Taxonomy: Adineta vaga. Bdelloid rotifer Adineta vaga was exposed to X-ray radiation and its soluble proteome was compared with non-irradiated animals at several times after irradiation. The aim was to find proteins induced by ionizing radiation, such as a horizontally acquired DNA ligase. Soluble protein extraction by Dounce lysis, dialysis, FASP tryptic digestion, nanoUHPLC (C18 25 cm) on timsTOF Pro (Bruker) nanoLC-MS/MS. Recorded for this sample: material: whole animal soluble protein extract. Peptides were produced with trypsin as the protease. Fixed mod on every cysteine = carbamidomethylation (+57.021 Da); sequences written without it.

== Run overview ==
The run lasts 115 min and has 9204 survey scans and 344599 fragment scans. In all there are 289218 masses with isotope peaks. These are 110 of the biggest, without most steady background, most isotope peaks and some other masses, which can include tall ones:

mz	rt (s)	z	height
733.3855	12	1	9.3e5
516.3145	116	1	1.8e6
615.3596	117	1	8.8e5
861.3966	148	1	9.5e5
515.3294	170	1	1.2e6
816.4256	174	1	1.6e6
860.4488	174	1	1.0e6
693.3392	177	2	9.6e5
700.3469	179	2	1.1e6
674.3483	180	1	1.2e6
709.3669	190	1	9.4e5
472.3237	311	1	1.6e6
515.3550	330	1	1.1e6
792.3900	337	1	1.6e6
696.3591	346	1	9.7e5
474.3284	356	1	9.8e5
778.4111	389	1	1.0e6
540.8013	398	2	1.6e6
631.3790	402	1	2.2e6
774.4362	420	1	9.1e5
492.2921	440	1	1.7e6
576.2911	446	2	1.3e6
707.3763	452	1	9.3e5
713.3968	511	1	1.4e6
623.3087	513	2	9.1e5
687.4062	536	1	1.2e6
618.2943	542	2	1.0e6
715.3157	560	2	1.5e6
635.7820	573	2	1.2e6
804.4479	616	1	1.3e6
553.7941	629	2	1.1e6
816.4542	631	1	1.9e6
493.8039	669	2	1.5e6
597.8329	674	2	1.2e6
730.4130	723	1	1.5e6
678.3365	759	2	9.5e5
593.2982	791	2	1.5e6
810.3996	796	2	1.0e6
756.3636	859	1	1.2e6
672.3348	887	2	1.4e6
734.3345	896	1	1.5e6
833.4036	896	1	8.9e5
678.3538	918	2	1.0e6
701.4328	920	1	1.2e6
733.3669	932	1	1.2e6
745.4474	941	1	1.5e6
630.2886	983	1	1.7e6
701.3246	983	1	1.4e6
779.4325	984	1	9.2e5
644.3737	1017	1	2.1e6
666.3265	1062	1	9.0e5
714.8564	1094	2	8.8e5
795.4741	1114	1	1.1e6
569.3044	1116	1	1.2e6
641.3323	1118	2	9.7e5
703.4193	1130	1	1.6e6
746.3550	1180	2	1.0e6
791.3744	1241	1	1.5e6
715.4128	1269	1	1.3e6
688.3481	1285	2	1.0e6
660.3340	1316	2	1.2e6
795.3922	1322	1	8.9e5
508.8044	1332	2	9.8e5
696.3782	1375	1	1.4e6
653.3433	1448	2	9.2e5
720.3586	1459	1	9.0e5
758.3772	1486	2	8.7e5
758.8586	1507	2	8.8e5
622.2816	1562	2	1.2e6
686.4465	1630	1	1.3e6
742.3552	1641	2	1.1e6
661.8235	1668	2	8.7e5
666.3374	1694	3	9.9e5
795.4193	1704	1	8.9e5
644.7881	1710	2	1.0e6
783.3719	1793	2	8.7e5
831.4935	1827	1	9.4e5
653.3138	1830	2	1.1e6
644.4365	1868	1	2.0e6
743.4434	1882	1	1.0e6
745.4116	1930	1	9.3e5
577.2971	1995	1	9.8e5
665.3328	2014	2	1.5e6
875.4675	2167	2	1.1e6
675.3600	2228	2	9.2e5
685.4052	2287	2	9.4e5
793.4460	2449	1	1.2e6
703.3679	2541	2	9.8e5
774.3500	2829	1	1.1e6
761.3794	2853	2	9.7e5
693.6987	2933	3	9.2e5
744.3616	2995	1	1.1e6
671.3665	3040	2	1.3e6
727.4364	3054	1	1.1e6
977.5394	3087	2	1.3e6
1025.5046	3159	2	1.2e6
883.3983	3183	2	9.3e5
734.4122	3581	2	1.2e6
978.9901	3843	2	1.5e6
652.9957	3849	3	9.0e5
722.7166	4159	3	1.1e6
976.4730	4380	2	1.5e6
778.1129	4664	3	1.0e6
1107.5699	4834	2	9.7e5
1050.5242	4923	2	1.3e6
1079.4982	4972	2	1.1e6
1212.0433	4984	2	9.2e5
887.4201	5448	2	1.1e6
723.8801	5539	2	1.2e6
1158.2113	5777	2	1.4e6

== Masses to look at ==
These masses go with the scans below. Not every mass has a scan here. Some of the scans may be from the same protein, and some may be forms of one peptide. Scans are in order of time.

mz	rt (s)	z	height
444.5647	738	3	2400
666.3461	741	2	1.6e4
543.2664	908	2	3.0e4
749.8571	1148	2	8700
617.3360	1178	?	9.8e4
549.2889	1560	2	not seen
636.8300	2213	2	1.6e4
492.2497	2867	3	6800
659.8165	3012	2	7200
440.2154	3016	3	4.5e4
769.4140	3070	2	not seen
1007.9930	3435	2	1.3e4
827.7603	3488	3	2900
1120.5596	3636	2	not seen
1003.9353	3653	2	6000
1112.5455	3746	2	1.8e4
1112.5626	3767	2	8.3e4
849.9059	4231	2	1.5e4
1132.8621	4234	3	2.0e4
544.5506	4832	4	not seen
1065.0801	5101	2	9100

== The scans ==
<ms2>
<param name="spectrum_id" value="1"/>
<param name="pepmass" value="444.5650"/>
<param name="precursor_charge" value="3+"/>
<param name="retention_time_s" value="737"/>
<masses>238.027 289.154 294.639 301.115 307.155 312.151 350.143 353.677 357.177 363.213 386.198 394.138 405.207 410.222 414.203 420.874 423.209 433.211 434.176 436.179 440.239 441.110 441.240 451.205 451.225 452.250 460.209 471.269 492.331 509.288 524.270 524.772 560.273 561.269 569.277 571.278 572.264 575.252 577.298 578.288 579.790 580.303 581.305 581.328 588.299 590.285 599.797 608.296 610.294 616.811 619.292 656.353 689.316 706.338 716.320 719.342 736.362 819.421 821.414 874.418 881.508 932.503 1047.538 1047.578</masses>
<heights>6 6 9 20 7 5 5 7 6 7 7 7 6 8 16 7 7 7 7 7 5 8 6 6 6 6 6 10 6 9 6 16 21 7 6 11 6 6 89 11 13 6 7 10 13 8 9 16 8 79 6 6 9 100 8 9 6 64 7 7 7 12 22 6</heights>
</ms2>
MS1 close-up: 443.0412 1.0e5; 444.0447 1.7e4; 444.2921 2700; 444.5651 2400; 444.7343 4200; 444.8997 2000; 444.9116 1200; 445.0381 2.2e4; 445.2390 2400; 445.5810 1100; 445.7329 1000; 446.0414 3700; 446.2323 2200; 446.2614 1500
Proposed peptide: VGQDLIEHQHR (0.99)
Interpreted peaks: 706.338 y5, 577.298 y4, 616.811 y10++, 819.421 y6, 1047.538 y8, 560.273 y4-NH3, 301.115 int GQD, 608.296 y10-NH3++, 414.203 int GQDL, 588.299 y9++, 579.790 y9-NH3++, 932.503 y7, 689.316 y5-NH3, 410.222 y6++, 423.209 y3-NH3, 353.677 y5++, 524.270 y8++, 289.154 y4++, 357.177 int QDL, 440.239 y3

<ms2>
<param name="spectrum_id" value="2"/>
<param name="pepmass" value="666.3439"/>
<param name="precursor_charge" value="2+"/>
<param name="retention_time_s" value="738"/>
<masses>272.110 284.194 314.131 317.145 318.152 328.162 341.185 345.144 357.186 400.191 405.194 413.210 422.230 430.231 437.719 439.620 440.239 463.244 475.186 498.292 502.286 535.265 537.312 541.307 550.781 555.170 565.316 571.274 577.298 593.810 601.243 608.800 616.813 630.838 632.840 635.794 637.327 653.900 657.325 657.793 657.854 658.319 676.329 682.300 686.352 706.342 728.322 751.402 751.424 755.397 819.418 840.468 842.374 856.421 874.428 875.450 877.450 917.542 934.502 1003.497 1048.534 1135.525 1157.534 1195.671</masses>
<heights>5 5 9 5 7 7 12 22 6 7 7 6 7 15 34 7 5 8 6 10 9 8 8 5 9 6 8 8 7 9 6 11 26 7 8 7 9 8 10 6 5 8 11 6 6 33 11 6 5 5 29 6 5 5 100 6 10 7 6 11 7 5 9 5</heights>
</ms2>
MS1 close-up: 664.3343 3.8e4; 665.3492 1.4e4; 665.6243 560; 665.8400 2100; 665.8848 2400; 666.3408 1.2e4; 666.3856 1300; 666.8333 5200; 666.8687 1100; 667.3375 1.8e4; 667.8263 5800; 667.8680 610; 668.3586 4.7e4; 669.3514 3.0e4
The same neutral mass as scan 1, in a different charge state and at about the same time. The peaks in common include scan 1's y3, y4, y5, y6 and y10++.
Proposed peptide: VGQDLIEHQHR (0.98)
Interpreted peaks: 706.342 y5, 819.418 y6, 616.813 y10++, 1003.497 b9-NH3, 422.230 y3-H2O, 577.298 y4, 440.239 y3, 755.397 b7

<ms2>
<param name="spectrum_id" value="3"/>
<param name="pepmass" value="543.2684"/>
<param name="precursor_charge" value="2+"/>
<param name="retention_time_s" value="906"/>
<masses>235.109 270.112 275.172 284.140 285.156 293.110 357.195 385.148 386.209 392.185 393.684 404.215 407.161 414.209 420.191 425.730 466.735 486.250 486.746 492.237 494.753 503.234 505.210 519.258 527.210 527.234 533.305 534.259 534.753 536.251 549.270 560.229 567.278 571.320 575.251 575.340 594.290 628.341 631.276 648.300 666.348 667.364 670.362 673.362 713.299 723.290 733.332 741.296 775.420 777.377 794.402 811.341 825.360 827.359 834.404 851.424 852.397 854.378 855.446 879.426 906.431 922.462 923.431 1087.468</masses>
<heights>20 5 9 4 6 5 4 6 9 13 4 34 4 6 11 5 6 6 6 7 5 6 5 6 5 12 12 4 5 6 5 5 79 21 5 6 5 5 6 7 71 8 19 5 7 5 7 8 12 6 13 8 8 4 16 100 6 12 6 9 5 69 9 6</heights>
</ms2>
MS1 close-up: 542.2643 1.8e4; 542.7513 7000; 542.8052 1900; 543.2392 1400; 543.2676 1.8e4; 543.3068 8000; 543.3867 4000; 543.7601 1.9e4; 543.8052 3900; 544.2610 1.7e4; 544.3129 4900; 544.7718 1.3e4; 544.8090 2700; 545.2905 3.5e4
Proposed peptide: YAGQVYEAGK (0.99)
Interpreted peaks: 851.424 y8, 567.278 y5, 666.348 y6, 922.462 y9, 404.215 y4, 235.109 b2, 834.404 y8-NH3, 794.402 y7, 392.185 int VYE, 420.191 b4, 386.209 y4-H2O, 275.172 y3, 777.377 y7-NH3, 519.258 b5, 285.156 int GQV, 534.753 p-NH3++, 549.270 y5-H2O, 284.140 y5++, 534.259 p-H2O++

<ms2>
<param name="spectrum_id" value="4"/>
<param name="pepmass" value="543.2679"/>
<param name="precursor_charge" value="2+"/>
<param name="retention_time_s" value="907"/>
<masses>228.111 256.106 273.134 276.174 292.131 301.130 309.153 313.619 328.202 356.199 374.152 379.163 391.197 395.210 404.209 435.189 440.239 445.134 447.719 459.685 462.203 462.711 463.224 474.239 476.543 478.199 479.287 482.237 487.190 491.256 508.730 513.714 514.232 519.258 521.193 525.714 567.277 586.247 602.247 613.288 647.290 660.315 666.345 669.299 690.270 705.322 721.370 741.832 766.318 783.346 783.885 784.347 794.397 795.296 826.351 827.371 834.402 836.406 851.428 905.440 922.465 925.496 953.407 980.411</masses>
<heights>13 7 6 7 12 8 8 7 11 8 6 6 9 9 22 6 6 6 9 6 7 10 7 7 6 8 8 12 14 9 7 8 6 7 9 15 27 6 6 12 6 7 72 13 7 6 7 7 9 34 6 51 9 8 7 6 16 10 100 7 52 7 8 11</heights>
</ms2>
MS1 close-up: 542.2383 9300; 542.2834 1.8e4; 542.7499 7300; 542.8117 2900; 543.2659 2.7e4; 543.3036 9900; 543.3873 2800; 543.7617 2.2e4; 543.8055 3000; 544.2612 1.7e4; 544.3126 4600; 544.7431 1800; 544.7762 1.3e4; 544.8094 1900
Same precursor as scan 3 and at about the same time. Shared peaks include that scan's b5, y4, y5, y6, y7, y8 and y9.
Proposed peptide: YAGQVYEAGK (0.99)
Interpreted peaks: 851.428 y8, 666.345 y6, 922.465 y9, 567.277 y5, 404.209 y4, 834.402 y8-NH3, 292.131 b3, 391.197 int QVY, 794.397 y7, 519.258 b5, 905.440 y9-NH3

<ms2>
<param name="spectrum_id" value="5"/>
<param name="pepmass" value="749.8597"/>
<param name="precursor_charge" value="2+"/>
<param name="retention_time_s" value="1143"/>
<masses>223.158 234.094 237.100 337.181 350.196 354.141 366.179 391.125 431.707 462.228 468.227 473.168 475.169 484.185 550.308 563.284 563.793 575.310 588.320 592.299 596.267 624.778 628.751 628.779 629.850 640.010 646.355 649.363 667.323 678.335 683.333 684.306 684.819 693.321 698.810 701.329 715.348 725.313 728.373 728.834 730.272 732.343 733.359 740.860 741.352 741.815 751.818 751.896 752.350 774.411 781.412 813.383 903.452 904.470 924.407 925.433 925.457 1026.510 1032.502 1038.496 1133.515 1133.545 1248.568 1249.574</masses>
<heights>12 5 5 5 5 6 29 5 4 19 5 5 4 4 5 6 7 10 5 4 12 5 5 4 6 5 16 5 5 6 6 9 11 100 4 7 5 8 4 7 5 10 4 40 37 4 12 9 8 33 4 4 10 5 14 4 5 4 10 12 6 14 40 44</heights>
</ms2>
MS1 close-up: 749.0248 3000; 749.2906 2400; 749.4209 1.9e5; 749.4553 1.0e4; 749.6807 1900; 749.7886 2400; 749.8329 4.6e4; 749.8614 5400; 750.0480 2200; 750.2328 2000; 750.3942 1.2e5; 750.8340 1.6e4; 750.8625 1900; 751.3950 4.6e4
Proposed peptide: LHDTEEQAIEASR (0.99)
Interpreted peaks: 693.321 y12++, 1249.574 y11 13C, 740.860 p-H2O++, 1248.568 y11, 741.352 p-NH3++, 774.411 y7, 366.179 b3, 462.228 y4, 646.355 y6, 924.407 b8, 1133.545 y10, 223.158 a2, 596.267 b5, 575.310 y5, 903.452 y8, 1032.502 y9, 684.306 y12-H2O++, 725.313 b6, 354.141 int HDT, 624.778 y11++, 475.169 int DTEE

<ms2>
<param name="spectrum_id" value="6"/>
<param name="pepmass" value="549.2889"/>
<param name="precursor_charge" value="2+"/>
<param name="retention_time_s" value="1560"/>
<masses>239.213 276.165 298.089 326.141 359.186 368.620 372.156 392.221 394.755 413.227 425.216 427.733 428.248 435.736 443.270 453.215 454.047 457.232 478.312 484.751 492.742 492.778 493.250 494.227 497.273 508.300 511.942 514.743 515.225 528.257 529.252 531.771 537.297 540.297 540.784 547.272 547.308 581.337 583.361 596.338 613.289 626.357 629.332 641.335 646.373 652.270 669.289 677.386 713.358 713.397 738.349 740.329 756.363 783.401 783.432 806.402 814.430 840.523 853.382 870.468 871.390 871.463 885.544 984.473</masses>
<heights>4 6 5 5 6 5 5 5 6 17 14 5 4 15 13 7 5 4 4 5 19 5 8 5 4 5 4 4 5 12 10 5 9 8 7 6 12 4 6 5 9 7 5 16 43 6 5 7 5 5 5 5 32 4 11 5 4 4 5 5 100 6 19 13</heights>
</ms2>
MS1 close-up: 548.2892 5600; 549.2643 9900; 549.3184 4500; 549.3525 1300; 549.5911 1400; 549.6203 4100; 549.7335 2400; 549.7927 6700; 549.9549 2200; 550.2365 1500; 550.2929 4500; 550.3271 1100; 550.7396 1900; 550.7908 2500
Proposed peptide: LIDDLDHTR (0.90)
Interpreted peaks: 871.390 y7, 756.363 y6, 492.742 y8++, 413.227 y3, 641.335 y5, 984.473 y8, 528.257 y4, 453.215 b8-H2O++, 276.165 y2, 853.382 y7-H2O, 738.349 y6-H2O, 457.232 b4

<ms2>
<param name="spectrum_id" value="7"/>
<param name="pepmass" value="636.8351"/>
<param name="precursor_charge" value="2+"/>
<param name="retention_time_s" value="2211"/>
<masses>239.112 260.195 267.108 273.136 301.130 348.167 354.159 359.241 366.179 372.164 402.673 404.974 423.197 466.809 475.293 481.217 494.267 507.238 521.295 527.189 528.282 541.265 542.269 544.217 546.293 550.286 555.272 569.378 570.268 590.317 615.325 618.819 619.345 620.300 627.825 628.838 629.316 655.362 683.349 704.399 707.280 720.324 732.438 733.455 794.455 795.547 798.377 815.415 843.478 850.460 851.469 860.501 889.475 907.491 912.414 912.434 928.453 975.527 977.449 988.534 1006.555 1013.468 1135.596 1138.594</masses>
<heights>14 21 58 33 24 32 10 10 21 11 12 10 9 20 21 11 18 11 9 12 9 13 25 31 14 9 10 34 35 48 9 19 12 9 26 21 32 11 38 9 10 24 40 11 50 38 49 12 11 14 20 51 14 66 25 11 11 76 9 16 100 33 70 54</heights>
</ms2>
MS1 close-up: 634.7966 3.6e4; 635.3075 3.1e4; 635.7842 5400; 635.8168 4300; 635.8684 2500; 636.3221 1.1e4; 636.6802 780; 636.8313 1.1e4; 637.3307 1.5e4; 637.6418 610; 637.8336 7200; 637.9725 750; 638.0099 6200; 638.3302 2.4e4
Proposed peptide: HEVGFIDNTLK (0.99)
Interpreted peaks: 1006.555 y9, 1135.596 y10, 907.491 y8, 267.108 b2, 798.377 b7, 590.317 y5, 683.349 b6, 570.268 b5, 1013.468 b9, 348.167 b3-H2O, 627.825 p-H2O++, 542.269 a5, 912.414 b8, 475.293 y4, 260.195 y2, 366.179 b3, 988.534 y9-H2O, 239.112 a2, 850.460 y7, 889.475 y8-H2O, 507.238 b9++, 555.272 b10-NH3++, 423.197 b4

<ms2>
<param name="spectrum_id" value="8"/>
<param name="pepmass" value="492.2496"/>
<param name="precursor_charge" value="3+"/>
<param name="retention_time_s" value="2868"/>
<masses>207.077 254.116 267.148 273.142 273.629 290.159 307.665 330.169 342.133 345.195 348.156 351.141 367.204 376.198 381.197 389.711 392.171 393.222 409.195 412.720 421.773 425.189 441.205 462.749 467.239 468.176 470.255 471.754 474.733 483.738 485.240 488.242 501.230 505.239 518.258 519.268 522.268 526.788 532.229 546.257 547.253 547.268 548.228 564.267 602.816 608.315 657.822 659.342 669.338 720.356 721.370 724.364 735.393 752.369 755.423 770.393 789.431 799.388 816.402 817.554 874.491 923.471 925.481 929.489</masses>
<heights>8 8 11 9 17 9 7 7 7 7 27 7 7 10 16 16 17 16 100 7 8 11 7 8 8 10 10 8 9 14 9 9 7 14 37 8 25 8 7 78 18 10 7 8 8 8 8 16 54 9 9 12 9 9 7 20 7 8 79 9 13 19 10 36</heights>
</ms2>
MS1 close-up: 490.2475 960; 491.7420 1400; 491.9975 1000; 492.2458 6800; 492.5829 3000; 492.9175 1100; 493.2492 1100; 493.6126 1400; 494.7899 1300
Proposed peptide: RDHHLFFEAFR (0.99)
Interpreted peaks: 409.195 b3, 816.402 y6, 546.257 b4, 669.338 y5, 518.258 a4, 929.489 y7, 348.156 int FEA, 522.268 y4, 392.171 b3-NH3, 273.629 b4++, 393.222 y3, 381.197 a3, 659.342 b5, 505.239 y4-NH3, 376.198 y3-NH3, 799.388 y6-NH3, 330.169 b5++

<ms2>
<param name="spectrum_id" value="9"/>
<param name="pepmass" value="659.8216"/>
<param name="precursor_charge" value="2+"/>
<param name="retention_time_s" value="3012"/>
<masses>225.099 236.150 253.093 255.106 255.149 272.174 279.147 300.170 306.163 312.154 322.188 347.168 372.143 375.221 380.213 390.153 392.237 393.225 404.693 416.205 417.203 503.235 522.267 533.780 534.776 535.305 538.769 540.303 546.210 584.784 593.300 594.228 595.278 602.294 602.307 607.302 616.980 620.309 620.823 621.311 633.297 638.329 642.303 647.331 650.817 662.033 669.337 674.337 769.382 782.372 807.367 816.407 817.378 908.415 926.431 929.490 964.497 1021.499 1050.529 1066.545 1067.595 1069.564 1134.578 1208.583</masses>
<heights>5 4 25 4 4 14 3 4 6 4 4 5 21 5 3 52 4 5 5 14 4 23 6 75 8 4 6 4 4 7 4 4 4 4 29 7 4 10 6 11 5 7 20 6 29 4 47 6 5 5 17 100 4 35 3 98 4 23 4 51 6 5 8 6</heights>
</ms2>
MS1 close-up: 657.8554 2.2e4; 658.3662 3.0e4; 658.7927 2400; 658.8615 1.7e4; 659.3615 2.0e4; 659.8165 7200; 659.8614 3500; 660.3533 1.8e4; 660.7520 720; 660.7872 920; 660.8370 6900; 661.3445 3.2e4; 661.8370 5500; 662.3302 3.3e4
Relative to scan 8, the neutral mass is about 156.10 Da lighter. Recurring here: that scan's y3, y4, y5, y6 and y7. Shifted by that mass: that scan's b3 to 253.093 (b2 here), b4 to 390.153 (b3 here), b5 to 503.235 (b4 here).
Proposed peptide: DHHLFFEAFR (0.99)
Interpreted peaks: 816.407 y6, 929.490 y7, 533.780 y8++, 390.153 b3, 1066.545 y8, 669.337 y5, 908.415 b7-H2O, 650.817 p-H2O++, 602.307 y9++, 253.093 b2, 503.235 b4, 372.143 b3-H2O, 522.267 y4, 225.099 a2, 393.225 y3, 322.188 y2, 593.300 y9-H2O++

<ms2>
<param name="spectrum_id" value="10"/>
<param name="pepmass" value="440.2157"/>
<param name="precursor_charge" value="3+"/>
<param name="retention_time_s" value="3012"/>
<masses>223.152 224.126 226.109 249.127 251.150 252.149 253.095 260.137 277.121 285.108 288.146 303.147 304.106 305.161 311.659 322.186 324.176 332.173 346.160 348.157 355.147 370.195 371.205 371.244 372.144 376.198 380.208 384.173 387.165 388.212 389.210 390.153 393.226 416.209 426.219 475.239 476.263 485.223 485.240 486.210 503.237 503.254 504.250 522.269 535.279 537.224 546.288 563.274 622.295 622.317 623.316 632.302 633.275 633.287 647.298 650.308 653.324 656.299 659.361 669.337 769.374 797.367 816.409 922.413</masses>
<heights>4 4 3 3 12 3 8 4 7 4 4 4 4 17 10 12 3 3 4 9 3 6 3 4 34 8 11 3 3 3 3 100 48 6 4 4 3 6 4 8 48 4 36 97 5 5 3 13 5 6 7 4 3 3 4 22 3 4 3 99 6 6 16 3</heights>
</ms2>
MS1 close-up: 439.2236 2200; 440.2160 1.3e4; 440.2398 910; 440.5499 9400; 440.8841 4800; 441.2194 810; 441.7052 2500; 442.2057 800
The same neutral mass as scan 9, in a different charge state and at about the same time. Shared peaks include scan 9's b2, b3, b4, y2, y3, y4, y5 and y6.
Proposed peptide: DHHLFFEAFR (0.99)
Interpreted peaks: 390.153 b3, 669.337 y5, 522.269 y4, 393.226 y3, 503.237 b4, 504.250 y4-H2O, 372.144 b3-H2O, 650.308 b5, 305.161 y2-NH3, 816.409 y6, 322.186 y2, 251.150 int HL, 348.157 int FEA, 376.198 y3-NH3, 253.095 b2, 277.121 int FE, 485.223 b4-H2O, 797.367 b6, 535.279 int HHLF, 475.239 a4, 632.302 b5-H2O, 388.212 int HHL

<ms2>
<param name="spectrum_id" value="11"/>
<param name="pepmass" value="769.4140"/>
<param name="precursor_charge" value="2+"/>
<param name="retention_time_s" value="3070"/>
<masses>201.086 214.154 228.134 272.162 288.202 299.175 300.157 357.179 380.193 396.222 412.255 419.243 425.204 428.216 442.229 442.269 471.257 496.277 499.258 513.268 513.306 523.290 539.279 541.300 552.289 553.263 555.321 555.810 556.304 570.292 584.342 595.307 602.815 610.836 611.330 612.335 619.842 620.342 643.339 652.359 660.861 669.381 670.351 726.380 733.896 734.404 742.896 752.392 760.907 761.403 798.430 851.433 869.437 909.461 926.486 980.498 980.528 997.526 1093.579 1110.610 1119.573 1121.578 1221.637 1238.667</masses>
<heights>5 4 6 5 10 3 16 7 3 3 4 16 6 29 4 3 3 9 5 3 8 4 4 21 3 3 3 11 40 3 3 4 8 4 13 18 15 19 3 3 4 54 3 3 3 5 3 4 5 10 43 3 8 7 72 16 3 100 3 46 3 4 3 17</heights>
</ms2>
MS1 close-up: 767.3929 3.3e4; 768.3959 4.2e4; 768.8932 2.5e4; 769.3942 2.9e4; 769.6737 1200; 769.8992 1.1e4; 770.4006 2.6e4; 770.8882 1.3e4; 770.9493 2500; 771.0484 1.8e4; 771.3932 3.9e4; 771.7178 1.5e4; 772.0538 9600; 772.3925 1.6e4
Proposed peptide: AEVQLAQEIHMIR (0.99)
Interpreted peaks: 997.526 y8, 926.486 y7, 669.381 y5, 1110.610 y9, 798.430 y6, 556.304 y4, 428.216 b4, 541.300 b5, 620.342 y10++ 13C, 612.335 b6, 1238.667 y10, 419.243 y3, 300.157 b3, 980.498 y8-NH3, 619.842 y10++, 611.330 y10-NH3++, 555.810 y9++, 288.202 y2, 513.306 a5, 869.437 b8, 357.179 int EVQ, 909.461 y7-NH3, 228.134 int VQ, 201.086 b2, 499.258 y8++, 760.907 p-NH3++, 272.162 a3, 595.307 b6-NH3, 610.836 y10-H2O++, 539.279 y4-NH3, 442.229 int LAQE, 660.861 y11-NH3++, 412.255 int VQLA, 523.290 b5-H2O, 584.342 a6, 1221.637 y10-NH3, 1093.579 y9-NH3, 1119.573 b10, 652.359 y5-NH3, 851.433 b8-H2O, 733.896 y12++, 380.193 int EIH

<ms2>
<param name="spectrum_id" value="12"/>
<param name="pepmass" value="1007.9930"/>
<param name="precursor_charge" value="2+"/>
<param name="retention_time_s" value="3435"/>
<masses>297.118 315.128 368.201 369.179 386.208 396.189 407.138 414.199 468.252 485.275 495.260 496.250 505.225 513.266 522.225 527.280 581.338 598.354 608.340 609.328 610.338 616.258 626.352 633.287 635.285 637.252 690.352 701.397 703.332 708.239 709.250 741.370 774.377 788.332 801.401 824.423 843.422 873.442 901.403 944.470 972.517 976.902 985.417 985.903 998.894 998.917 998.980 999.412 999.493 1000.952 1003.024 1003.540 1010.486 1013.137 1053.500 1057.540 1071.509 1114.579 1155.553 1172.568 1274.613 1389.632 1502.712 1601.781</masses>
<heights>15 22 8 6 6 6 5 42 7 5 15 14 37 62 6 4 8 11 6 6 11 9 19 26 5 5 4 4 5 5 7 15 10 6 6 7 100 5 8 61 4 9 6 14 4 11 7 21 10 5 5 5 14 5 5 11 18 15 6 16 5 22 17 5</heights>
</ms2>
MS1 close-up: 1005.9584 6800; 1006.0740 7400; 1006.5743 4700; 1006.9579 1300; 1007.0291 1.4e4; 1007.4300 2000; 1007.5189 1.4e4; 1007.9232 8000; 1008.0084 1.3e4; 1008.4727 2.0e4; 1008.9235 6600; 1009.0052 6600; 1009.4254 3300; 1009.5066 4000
Proposed peptide: unassigned

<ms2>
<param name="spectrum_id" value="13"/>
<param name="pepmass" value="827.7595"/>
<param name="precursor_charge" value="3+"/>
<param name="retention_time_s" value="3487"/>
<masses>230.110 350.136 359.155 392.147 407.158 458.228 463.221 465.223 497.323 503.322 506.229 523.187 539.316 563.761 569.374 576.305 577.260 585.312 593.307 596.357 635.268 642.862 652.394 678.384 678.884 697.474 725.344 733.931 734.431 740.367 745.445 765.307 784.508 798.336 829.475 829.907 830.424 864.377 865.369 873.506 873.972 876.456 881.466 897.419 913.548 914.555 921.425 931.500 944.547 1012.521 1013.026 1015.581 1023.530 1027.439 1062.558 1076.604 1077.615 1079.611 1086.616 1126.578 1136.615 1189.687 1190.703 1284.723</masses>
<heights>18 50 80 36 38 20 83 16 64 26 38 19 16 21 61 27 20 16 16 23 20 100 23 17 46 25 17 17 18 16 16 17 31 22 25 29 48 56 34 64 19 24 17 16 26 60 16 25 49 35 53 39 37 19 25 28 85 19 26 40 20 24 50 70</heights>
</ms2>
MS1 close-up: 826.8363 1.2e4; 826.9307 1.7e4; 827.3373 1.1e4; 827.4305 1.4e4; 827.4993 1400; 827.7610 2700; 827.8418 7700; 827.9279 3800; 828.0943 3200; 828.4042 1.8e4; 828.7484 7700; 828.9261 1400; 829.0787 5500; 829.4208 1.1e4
Proposed peptide: TQEVYNEYVAPTAAAGAEIVKEK (0.99)
Interpreted peaks: 642.862 y13++, 463.221 int EYVA, 359.155 b3, 1284.723 y13, 873.506 y8, 864.377 b7, 1013.026 y19++ 13C, 944.547 y9, 1126.578 y21++, 1015.581 y10, 407.158 int YNE, 506.229 int EVYN, 1012.521 y19++, 503.322 y4, 1086.616 y11, 458.228 b4, 873.972 y17++, 1027.439 b8, 230.110 b2, 678.384 y14++, 745.445 y6

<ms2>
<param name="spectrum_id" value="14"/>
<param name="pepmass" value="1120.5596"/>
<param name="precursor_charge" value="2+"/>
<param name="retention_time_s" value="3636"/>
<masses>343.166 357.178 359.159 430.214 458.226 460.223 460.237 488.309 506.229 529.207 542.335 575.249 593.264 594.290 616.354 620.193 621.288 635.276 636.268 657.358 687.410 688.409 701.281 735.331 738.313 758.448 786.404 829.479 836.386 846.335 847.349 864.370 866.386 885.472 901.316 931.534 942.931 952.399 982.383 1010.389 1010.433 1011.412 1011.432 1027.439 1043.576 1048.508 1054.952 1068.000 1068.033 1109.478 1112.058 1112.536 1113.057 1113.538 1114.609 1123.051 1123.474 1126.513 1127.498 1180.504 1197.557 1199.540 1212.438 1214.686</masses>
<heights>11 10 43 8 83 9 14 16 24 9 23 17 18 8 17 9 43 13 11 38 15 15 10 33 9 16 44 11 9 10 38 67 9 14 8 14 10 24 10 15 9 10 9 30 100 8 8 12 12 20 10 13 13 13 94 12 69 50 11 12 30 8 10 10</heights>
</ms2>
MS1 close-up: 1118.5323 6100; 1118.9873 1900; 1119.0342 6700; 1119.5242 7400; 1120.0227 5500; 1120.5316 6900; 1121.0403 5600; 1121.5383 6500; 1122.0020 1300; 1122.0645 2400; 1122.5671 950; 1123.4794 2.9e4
Compared with scan 13, this peptide measures about 241.15 Da lighter. Recurring here: scan 13's b3, b4, b7 and b8. Moved by the same mass: scan 13's y13 to 1043.576 (y11 here).
Proposed peptide: TQEVYNEYVAP(+15.99)TAAAGAEIVK (0.75)
Interpreted peaks: 1043.576 y11, 1114.609 y12, 458.226 b4, 864.370 b7, 1126.513 b9, 359.159 b3, 621.288 b5, 847.349 b7-NH3, 735.331 b6, 1197.557 b10, 1027.439 b8, 506.229 int EVYN, 1109.478 b9-NH3, 488.309 y4, 758.448 y8, 687.410 y7, 1180.504 b10-NH3, 829.479 y9, 357.178 int QEV, 1112.058 p-NH3++, 836.386 a7

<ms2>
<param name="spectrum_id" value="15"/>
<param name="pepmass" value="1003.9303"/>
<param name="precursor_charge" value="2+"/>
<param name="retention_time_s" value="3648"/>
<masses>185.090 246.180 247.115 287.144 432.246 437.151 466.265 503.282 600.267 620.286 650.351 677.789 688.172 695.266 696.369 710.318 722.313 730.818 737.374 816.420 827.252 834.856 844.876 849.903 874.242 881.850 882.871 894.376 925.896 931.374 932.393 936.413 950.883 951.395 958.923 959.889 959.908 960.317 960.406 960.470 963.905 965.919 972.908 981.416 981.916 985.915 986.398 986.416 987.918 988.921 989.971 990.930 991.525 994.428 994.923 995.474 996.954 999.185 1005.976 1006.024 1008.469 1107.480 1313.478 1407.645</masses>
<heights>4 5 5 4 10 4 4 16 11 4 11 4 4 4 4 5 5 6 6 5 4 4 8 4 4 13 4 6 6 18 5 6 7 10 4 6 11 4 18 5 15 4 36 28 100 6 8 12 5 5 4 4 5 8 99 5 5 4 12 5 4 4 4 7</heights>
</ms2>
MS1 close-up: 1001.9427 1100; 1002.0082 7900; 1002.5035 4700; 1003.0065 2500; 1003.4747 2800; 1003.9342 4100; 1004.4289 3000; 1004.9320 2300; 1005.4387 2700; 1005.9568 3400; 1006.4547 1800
Proposed peptide: no peptide assigned

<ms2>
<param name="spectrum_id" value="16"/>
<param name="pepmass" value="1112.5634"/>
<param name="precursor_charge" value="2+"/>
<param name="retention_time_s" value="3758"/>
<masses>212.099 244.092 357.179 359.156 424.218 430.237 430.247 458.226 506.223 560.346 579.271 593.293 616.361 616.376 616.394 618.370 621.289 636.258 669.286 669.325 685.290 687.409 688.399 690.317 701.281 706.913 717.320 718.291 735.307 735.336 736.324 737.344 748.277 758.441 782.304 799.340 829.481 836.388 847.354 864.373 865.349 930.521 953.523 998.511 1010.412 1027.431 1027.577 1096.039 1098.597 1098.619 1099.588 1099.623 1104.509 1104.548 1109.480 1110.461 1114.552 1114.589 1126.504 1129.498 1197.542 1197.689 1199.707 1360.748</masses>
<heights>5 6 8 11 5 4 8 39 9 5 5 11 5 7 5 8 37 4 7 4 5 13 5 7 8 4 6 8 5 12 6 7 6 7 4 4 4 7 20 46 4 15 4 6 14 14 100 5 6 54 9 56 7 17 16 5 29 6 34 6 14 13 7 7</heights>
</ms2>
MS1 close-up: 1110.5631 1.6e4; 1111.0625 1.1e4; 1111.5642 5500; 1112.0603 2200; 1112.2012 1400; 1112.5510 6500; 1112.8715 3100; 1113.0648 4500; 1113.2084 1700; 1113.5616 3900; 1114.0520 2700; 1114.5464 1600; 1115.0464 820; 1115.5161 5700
Against scan 13, this peptide measures about 257.14 Da lighter. Shared peaks include scan 13's b3, b4, b7 and b8. Moved by the same mass: that scan's y8 to 616.361 (y6 here), y9 to 687.409 (y7 here), y10 to 758.441 (y8 here), y11 to 829.481 (y9 here), y13 to 1027.577 (y11 here).
Proposed peptide: TQEVYNEYVAPTAAAGAEIVK (0.99)
Interpreted peaks: 1027.577 y11, 1099.623 y12 13C, 1098.619 y12, 864.373 b7, 458.226 b4, 621.289 b5, 1126.504 b9, 847.354 b7-NH3, 1109.480 b9-NH3, 930.521 y10, 1027.431 b8, 1197.542 b10, 1010.412 b8-NH3, 1197.689 y13, 687.409 y7, 735.336 b6, 359.156 b3, 593.293 a5, 506.223 int EVYN, 718.291 b6-NH3, 357.179 int QEV, 758.441 y8, 1360.748 y14, 244.092 int NE, 717.320 b6-H2O, 616.361 y6, 829.481 y9

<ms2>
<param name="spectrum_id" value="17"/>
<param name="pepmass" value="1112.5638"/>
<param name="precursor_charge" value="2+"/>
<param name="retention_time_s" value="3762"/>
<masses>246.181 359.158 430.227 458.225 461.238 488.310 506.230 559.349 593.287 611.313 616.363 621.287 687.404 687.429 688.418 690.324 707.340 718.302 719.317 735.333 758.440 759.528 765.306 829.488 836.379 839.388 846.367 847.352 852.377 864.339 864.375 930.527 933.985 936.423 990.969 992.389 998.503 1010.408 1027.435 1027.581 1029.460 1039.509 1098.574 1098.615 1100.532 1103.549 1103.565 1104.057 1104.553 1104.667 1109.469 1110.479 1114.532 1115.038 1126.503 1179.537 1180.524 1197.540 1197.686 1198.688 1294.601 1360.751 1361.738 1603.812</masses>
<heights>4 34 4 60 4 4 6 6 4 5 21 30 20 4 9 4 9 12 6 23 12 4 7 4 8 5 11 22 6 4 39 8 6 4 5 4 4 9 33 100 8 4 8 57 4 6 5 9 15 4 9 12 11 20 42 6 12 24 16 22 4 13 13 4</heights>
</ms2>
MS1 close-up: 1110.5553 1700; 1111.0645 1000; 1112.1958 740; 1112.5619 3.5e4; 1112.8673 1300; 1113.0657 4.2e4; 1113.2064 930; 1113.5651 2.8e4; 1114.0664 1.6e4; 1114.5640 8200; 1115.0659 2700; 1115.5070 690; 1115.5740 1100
The same precursor as scan 16 and at about the same time. Shared peaks include that scan's y7, y8, y9, y10, y11, y12, y13 and y14.
Proposed peptide: TQEVYNEYVAPTAAAGAEIVK (0.99)
Interpreted peaks: 1027.581 y11, 458.225 b4, 1098.615 y12, 1126.503 b9, 864.375 b7, 359.158 b3, 1027.435 b8, 621.287 b5, 1197.540 b10, 735.333 b6, 847.352 b7-NH3, 1198.688 y13 13C, 616.363 y6, 687.404 y7, 1197.686 y13, 1104.553 p-NH3++ 13C, 1360.751 y14, 718.302 b6-NH3, 758.440 y8, 1180.524 b10-NH3, 846.367 b7-H2O, 707.340 a6, 1010.408 b8-NH3, 1104.057 p-NH3++, 1109.469 b9-NH3, 836.379 a7, 930.527 y10, 1179.537 b10-H2O, 559.349 y5, 1103.549 p-H2O++, 246.181 y2, 488.310 y4, 430.227 a4, 1603.812 y16, 829.488 y9, 1294.601 b11

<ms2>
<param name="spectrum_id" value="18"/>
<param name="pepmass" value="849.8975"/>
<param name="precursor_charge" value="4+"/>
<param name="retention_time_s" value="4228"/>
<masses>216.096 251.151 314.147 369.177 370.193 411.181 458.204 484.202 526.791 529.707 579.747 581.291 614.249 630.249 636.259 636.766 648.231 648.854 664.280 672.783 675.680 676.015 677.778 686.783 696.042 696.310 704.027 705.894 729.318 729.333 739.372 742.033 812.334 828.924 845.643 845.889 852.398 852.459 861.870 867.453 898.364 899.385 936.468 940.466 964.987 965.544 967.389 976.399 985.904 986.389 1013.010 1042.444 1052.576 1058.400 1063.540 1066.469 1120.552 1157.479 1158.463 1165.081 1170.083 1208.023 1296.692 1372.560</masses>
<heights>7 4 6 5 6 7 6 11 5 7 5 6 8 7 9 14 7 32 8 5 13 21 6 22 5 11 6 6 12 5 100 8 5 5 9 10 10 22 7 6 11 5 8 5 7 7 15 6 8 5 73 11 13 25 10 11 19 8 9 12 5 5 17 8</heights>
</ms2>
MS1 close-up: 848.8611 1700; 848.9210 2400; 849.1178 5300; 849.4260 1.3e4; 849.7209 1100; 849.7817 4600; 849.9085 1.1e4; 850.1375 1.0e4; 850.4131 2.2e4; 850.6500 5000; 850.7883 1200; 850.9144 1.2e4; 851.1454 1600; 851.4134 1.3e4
Proposed peptide: IHCVADSDCVNTPGDIACLPFSIIPQHTEK with an M+2 precursor (0.85)
Interpreted peaks: 739.372 y6, 648.854 y11++, 1058.400 b9, 852.459 y7, 686.783 b12++, 1296.692 y11, 636.766 b11++ 13C, 1052.576 y9, 898.364 b8, 696.310 b6, 636.259 b11++, 1372.560 b12, 1157.479 b10, 965.544 y8, 529.707 b9++, 411.181 b3, 677.778 b12-H2O++, 370.193 y6++, 581.291 b5, 526.791 y9++, 812.334 b15-H2O++, 251.151 b2

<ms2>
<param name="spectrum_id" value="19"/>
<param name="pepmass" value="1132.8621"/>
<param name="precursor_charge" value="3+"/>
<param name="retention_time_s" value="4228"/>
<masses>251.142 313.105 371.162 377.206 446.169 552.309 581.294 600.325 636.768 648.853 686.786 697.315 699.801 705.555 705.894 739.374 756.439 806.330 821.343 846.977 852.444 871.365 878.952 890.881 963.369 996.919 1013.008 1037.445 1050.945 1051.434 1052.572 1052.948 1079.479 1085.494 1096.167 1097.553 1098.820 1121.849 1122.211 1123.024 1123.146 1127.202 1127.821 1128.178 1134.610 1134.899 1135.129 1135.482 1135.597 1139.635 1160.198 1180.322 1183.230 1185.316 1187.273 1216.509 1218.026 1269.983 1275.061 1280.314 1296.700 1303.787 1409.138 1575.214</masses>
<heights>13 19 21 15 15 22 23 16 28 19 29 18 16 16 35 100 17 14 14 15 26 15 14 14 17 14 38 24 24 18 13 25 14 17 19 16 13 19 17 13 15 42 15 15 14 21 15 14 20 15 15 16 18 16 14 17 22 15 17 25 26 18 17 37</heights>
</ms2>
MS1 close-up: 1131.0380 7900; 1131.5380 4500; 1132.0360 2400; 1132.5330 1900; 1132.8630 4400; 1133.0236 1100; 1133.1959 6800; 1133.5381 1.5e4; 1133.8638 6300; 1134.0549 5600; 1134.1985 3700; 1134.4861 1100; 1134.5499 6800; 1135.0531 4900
Proposed peptide: IHCVADSDCVNTPGDIACLPFSIIPQHTEK with an M+2 precursor (0.60); else IHCVADSDCVN(+0.98)TPGDIACLPFSIIPQHTEK with an M+1 precursor (0.20)
The extra dalton could be deamidation or an isotope peak.
Interpreted peaks (top candidate): 739.374 y6, 686.786 b12++, 1296.700 y11, 852.444 y7, 581.294 b5, 648.853 y11++, 600.325 y10++, 377.206 y3, 446.169 int CVAD, 821.343 b15++, 1052.572 y9

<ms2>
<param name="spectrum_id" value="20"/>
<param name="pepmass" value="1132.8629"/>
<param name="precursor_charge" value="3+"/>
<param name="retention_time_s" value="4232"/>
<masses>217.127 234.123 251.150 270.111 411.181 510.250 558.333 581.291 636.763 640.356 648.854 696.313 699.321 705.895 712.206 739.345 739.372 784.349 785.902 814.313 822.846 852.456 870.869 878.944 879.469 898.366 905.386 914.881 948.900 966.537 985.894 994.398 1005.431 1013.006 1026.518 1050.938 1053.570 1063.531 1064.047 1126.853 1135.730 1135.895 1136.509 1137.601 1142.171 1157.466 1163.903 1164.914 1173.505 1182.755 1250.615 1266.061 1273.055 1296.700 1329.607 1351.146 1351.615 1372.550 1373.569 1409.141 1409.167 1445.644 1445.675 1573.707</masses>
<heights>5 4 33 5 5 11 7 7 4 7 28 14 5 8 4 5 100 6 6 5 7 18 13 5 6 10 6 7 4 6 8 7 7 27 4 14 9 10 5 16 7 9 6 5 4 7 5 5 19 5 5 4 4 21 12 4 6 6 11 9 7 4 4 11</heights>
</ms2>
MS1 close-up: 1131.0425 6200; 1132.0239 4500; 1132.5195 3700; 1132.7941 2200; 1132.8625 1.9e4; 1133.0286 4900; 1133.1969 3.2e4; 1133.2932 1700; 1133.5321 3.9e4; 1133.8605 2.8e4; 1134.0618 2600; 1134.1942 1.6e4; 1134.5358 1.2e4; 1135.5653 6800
Proposed peptide: IHCVADSDCVNTPGDIACLPFSIIPQHTEK with an M+2 precursor (0.50); else IHCVADSDCVN(+0.98)TPGDIACLPFSIIPQHTEK with an M+1 precursor (0.40)
The extra dalton could be deamidation or an isotope peak.
Interpreted peaks (top candidate): 739.372 y6, 251.150 b2, 648.854 y11++, 1296.700 y11, 852.456 y7, 696.313 b6, 510.250 b4, 898.366 b8, 1157.466 b10, 581.291 b5, 1372.550 b12, 411.181 b3, 270.111 int PGD

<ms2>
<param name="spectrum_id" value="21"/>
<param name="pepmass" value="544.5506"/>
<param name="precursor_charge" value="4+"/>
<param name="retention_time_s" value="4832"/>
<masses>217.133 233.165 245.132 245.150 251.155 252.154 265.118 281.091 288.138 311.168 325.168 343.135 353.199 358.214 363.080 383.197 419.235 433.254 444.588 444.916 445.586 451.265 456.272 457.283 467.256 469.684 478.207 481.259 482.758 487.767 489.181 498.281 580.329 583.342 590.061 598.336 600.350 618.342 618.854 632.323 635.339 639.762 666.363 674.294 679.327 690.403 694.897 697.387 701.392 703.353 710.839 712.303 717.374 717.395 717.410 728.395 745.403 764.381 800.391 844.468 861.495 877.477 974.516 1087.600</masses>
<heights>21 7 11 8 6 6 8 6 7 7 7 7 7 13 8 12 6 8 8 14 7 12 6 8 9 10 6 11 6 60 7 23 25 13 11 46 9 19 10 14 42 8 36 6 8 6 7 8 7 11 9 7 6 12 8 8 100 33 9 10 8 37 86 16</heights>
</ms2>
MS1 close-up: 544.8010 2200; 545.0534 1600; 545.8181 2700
Proposed peptide: unidentified

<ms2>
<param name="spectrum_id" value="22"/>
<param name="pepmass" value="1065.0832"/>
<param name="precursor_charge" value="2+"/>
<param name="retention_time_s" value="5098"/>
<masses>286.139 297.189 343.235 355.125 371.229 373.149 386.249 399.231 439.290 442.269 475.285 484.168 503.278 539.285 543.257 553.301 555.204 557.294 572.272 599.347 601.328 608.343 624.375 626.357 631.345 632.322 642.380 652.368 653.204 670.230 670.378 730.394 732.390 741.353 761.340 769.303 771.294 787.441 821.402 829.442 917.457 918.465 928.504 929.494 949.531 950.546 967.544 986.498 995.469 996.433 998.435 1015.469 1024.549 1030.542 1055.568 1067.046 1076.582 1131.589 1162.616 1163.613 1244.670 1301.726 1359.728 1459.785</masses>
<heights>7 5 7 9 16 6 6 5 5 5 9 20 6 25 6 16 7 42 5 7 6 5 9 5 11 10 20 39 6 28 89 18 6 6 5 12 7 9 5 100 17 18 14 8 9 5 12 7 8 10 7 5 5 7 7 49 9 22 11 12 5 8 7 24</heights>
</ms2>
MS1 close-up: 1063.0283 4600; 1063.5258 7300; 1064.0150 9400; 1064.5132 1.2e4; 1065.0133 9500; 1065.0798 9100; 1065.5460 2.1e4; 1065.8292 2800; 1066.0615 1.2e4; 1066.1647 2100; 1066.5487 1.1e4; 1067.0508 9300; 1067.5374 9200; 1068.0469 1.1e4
Proposed peptide: GTIVADLPSLSFVPQENITK (0.99)
Interpreted peaks: 829.442 y7, 670.378 b7, 557.294 b6, 652.368 b7-H2O, 539.285 b6-H2O, 1459.785 y13, 642.380 a7, 730.394 y13++, 371.229 b4, 928.504 y8, 1163.613 y10 13C, 967.544 b10, 631.345 int PSLSFV, 1162.616 y10, 475.285 y4, 949.531 b10-H2O, 929.494 y17++, 286.139 int VAD, 343.235 y3-H2O, 732.390 y6, 442.269 b5

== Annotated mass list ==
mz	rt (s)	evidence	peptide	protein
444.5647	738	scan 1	VGQDLIEHQHR	Uncharacterized protein (A0A815A959)
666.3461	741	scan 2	VGQDLIEHQHR	Uncharacterized protein (A0A815A959)
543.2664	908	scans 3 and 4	YAGQVYEAGK	Uncharacterized protein (A0A818GMQ4)
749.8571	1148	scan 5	LHDTEEQAIEASR	Uncharacterized protein (A0A813W4G2)
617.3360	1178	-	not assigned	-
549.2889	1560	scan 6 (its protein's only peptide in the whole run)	LIDDLDHTR	Ubiquitin carboxyl-terminal hydrolase MINDY (A0A813QGZ1) (rests on one peptide)
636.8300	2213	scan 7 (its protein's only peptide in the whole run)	HEVGFIDNTLK	Endoplasmic reticulum-Golgi intermediate compartment protein 1 (A0A814D854) (rests on one peptide)
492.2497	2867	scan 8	RDHHLFFEAFR	DUF2252 domain-containing protein (A0A813YN35)
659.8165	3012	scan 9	DHHLFFEAFR	DUF2252 domain-containing protein (A0A813YN35)
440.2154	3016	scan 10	DHHLFFEAFR	DUF2252 domain-containing protein (A0A813YN35)
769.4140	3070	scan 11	AEVQLAQEIHMIR	Uncharacterized protein (A0A813W4G2)
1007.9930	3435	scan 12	not assigned	-
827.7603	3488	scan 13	TQEVYNEYVAPTAAAGAEIVKEK	Uncharacterized protein (A0A818GMQ4)
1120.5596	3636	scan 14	TQEVYNEYVAP(+15.99)TAAAGAEIVK (uncertain)	Uncharacterized protein (A0A818GMQ4), if the peptide is right
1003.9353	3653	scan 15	not assigned	-
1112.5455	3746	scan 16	TQEVYNEYVAPTAAAGAEIVK	Uncharacterized protein (A0A818GMQ4)
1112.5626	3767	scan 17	TQEVYNEYVAPTAAAGAEIVK	Uncharacterized protein (A0A818GMQ4)
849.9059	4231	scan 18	IHCVADSDCVNTPGDIACLPFSIIPQHTEK with an M+2 precursor	DUF2252 domain-containing protein (A0A813YN35)
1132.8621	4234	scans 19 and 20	IHCVADSDCVNTPGDIACLPFSIIPQHTEK with an M+2 precursor (uncertain)	DUF2252 domain-containing protein (A0A813YN35), if the peptide is right
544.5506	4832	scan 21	not assigned	-
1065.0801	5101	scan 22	GTIVADLPSLSFVPQENITK	Uncharacterized protein (A0A815A959)

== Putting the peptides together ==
- Scans 1, 2 and 22: 2 peptides of Uncharacterized protein (XAT740_LOCUS26412, A0A815A959, Adineta ricciae). These scans cover residues 284-303 and 530-540 of its 1157 residues.
- Scans 3, 4, 13, 16 and 17: 3 peptides of Uncharacterized protein (JYZ213_LOCUS30816, A0A818GMQ4, Adineta steineri). These scans cover residues 505-527 and 688-697 of its 713 residues. Scan 14 may belong here too.
- Scans 5 and 11: 2 peptides of Uncharacterized protein (EDS130_LOCUS7256, A0A813W4G2, Adineta ricciae). These scans cover residues 135-147 and 574-586 of its 642 residues.
- Scans 8, 9, 10, 18 and 20: 3 peptides of DUF2252 domain-containing protein (IZO911_LOCUS11509, A0A813YN35, Adineta steineri). These scans cover residues 394-423 and 453-463 of its 471 residues. Scan 19 may belong here too.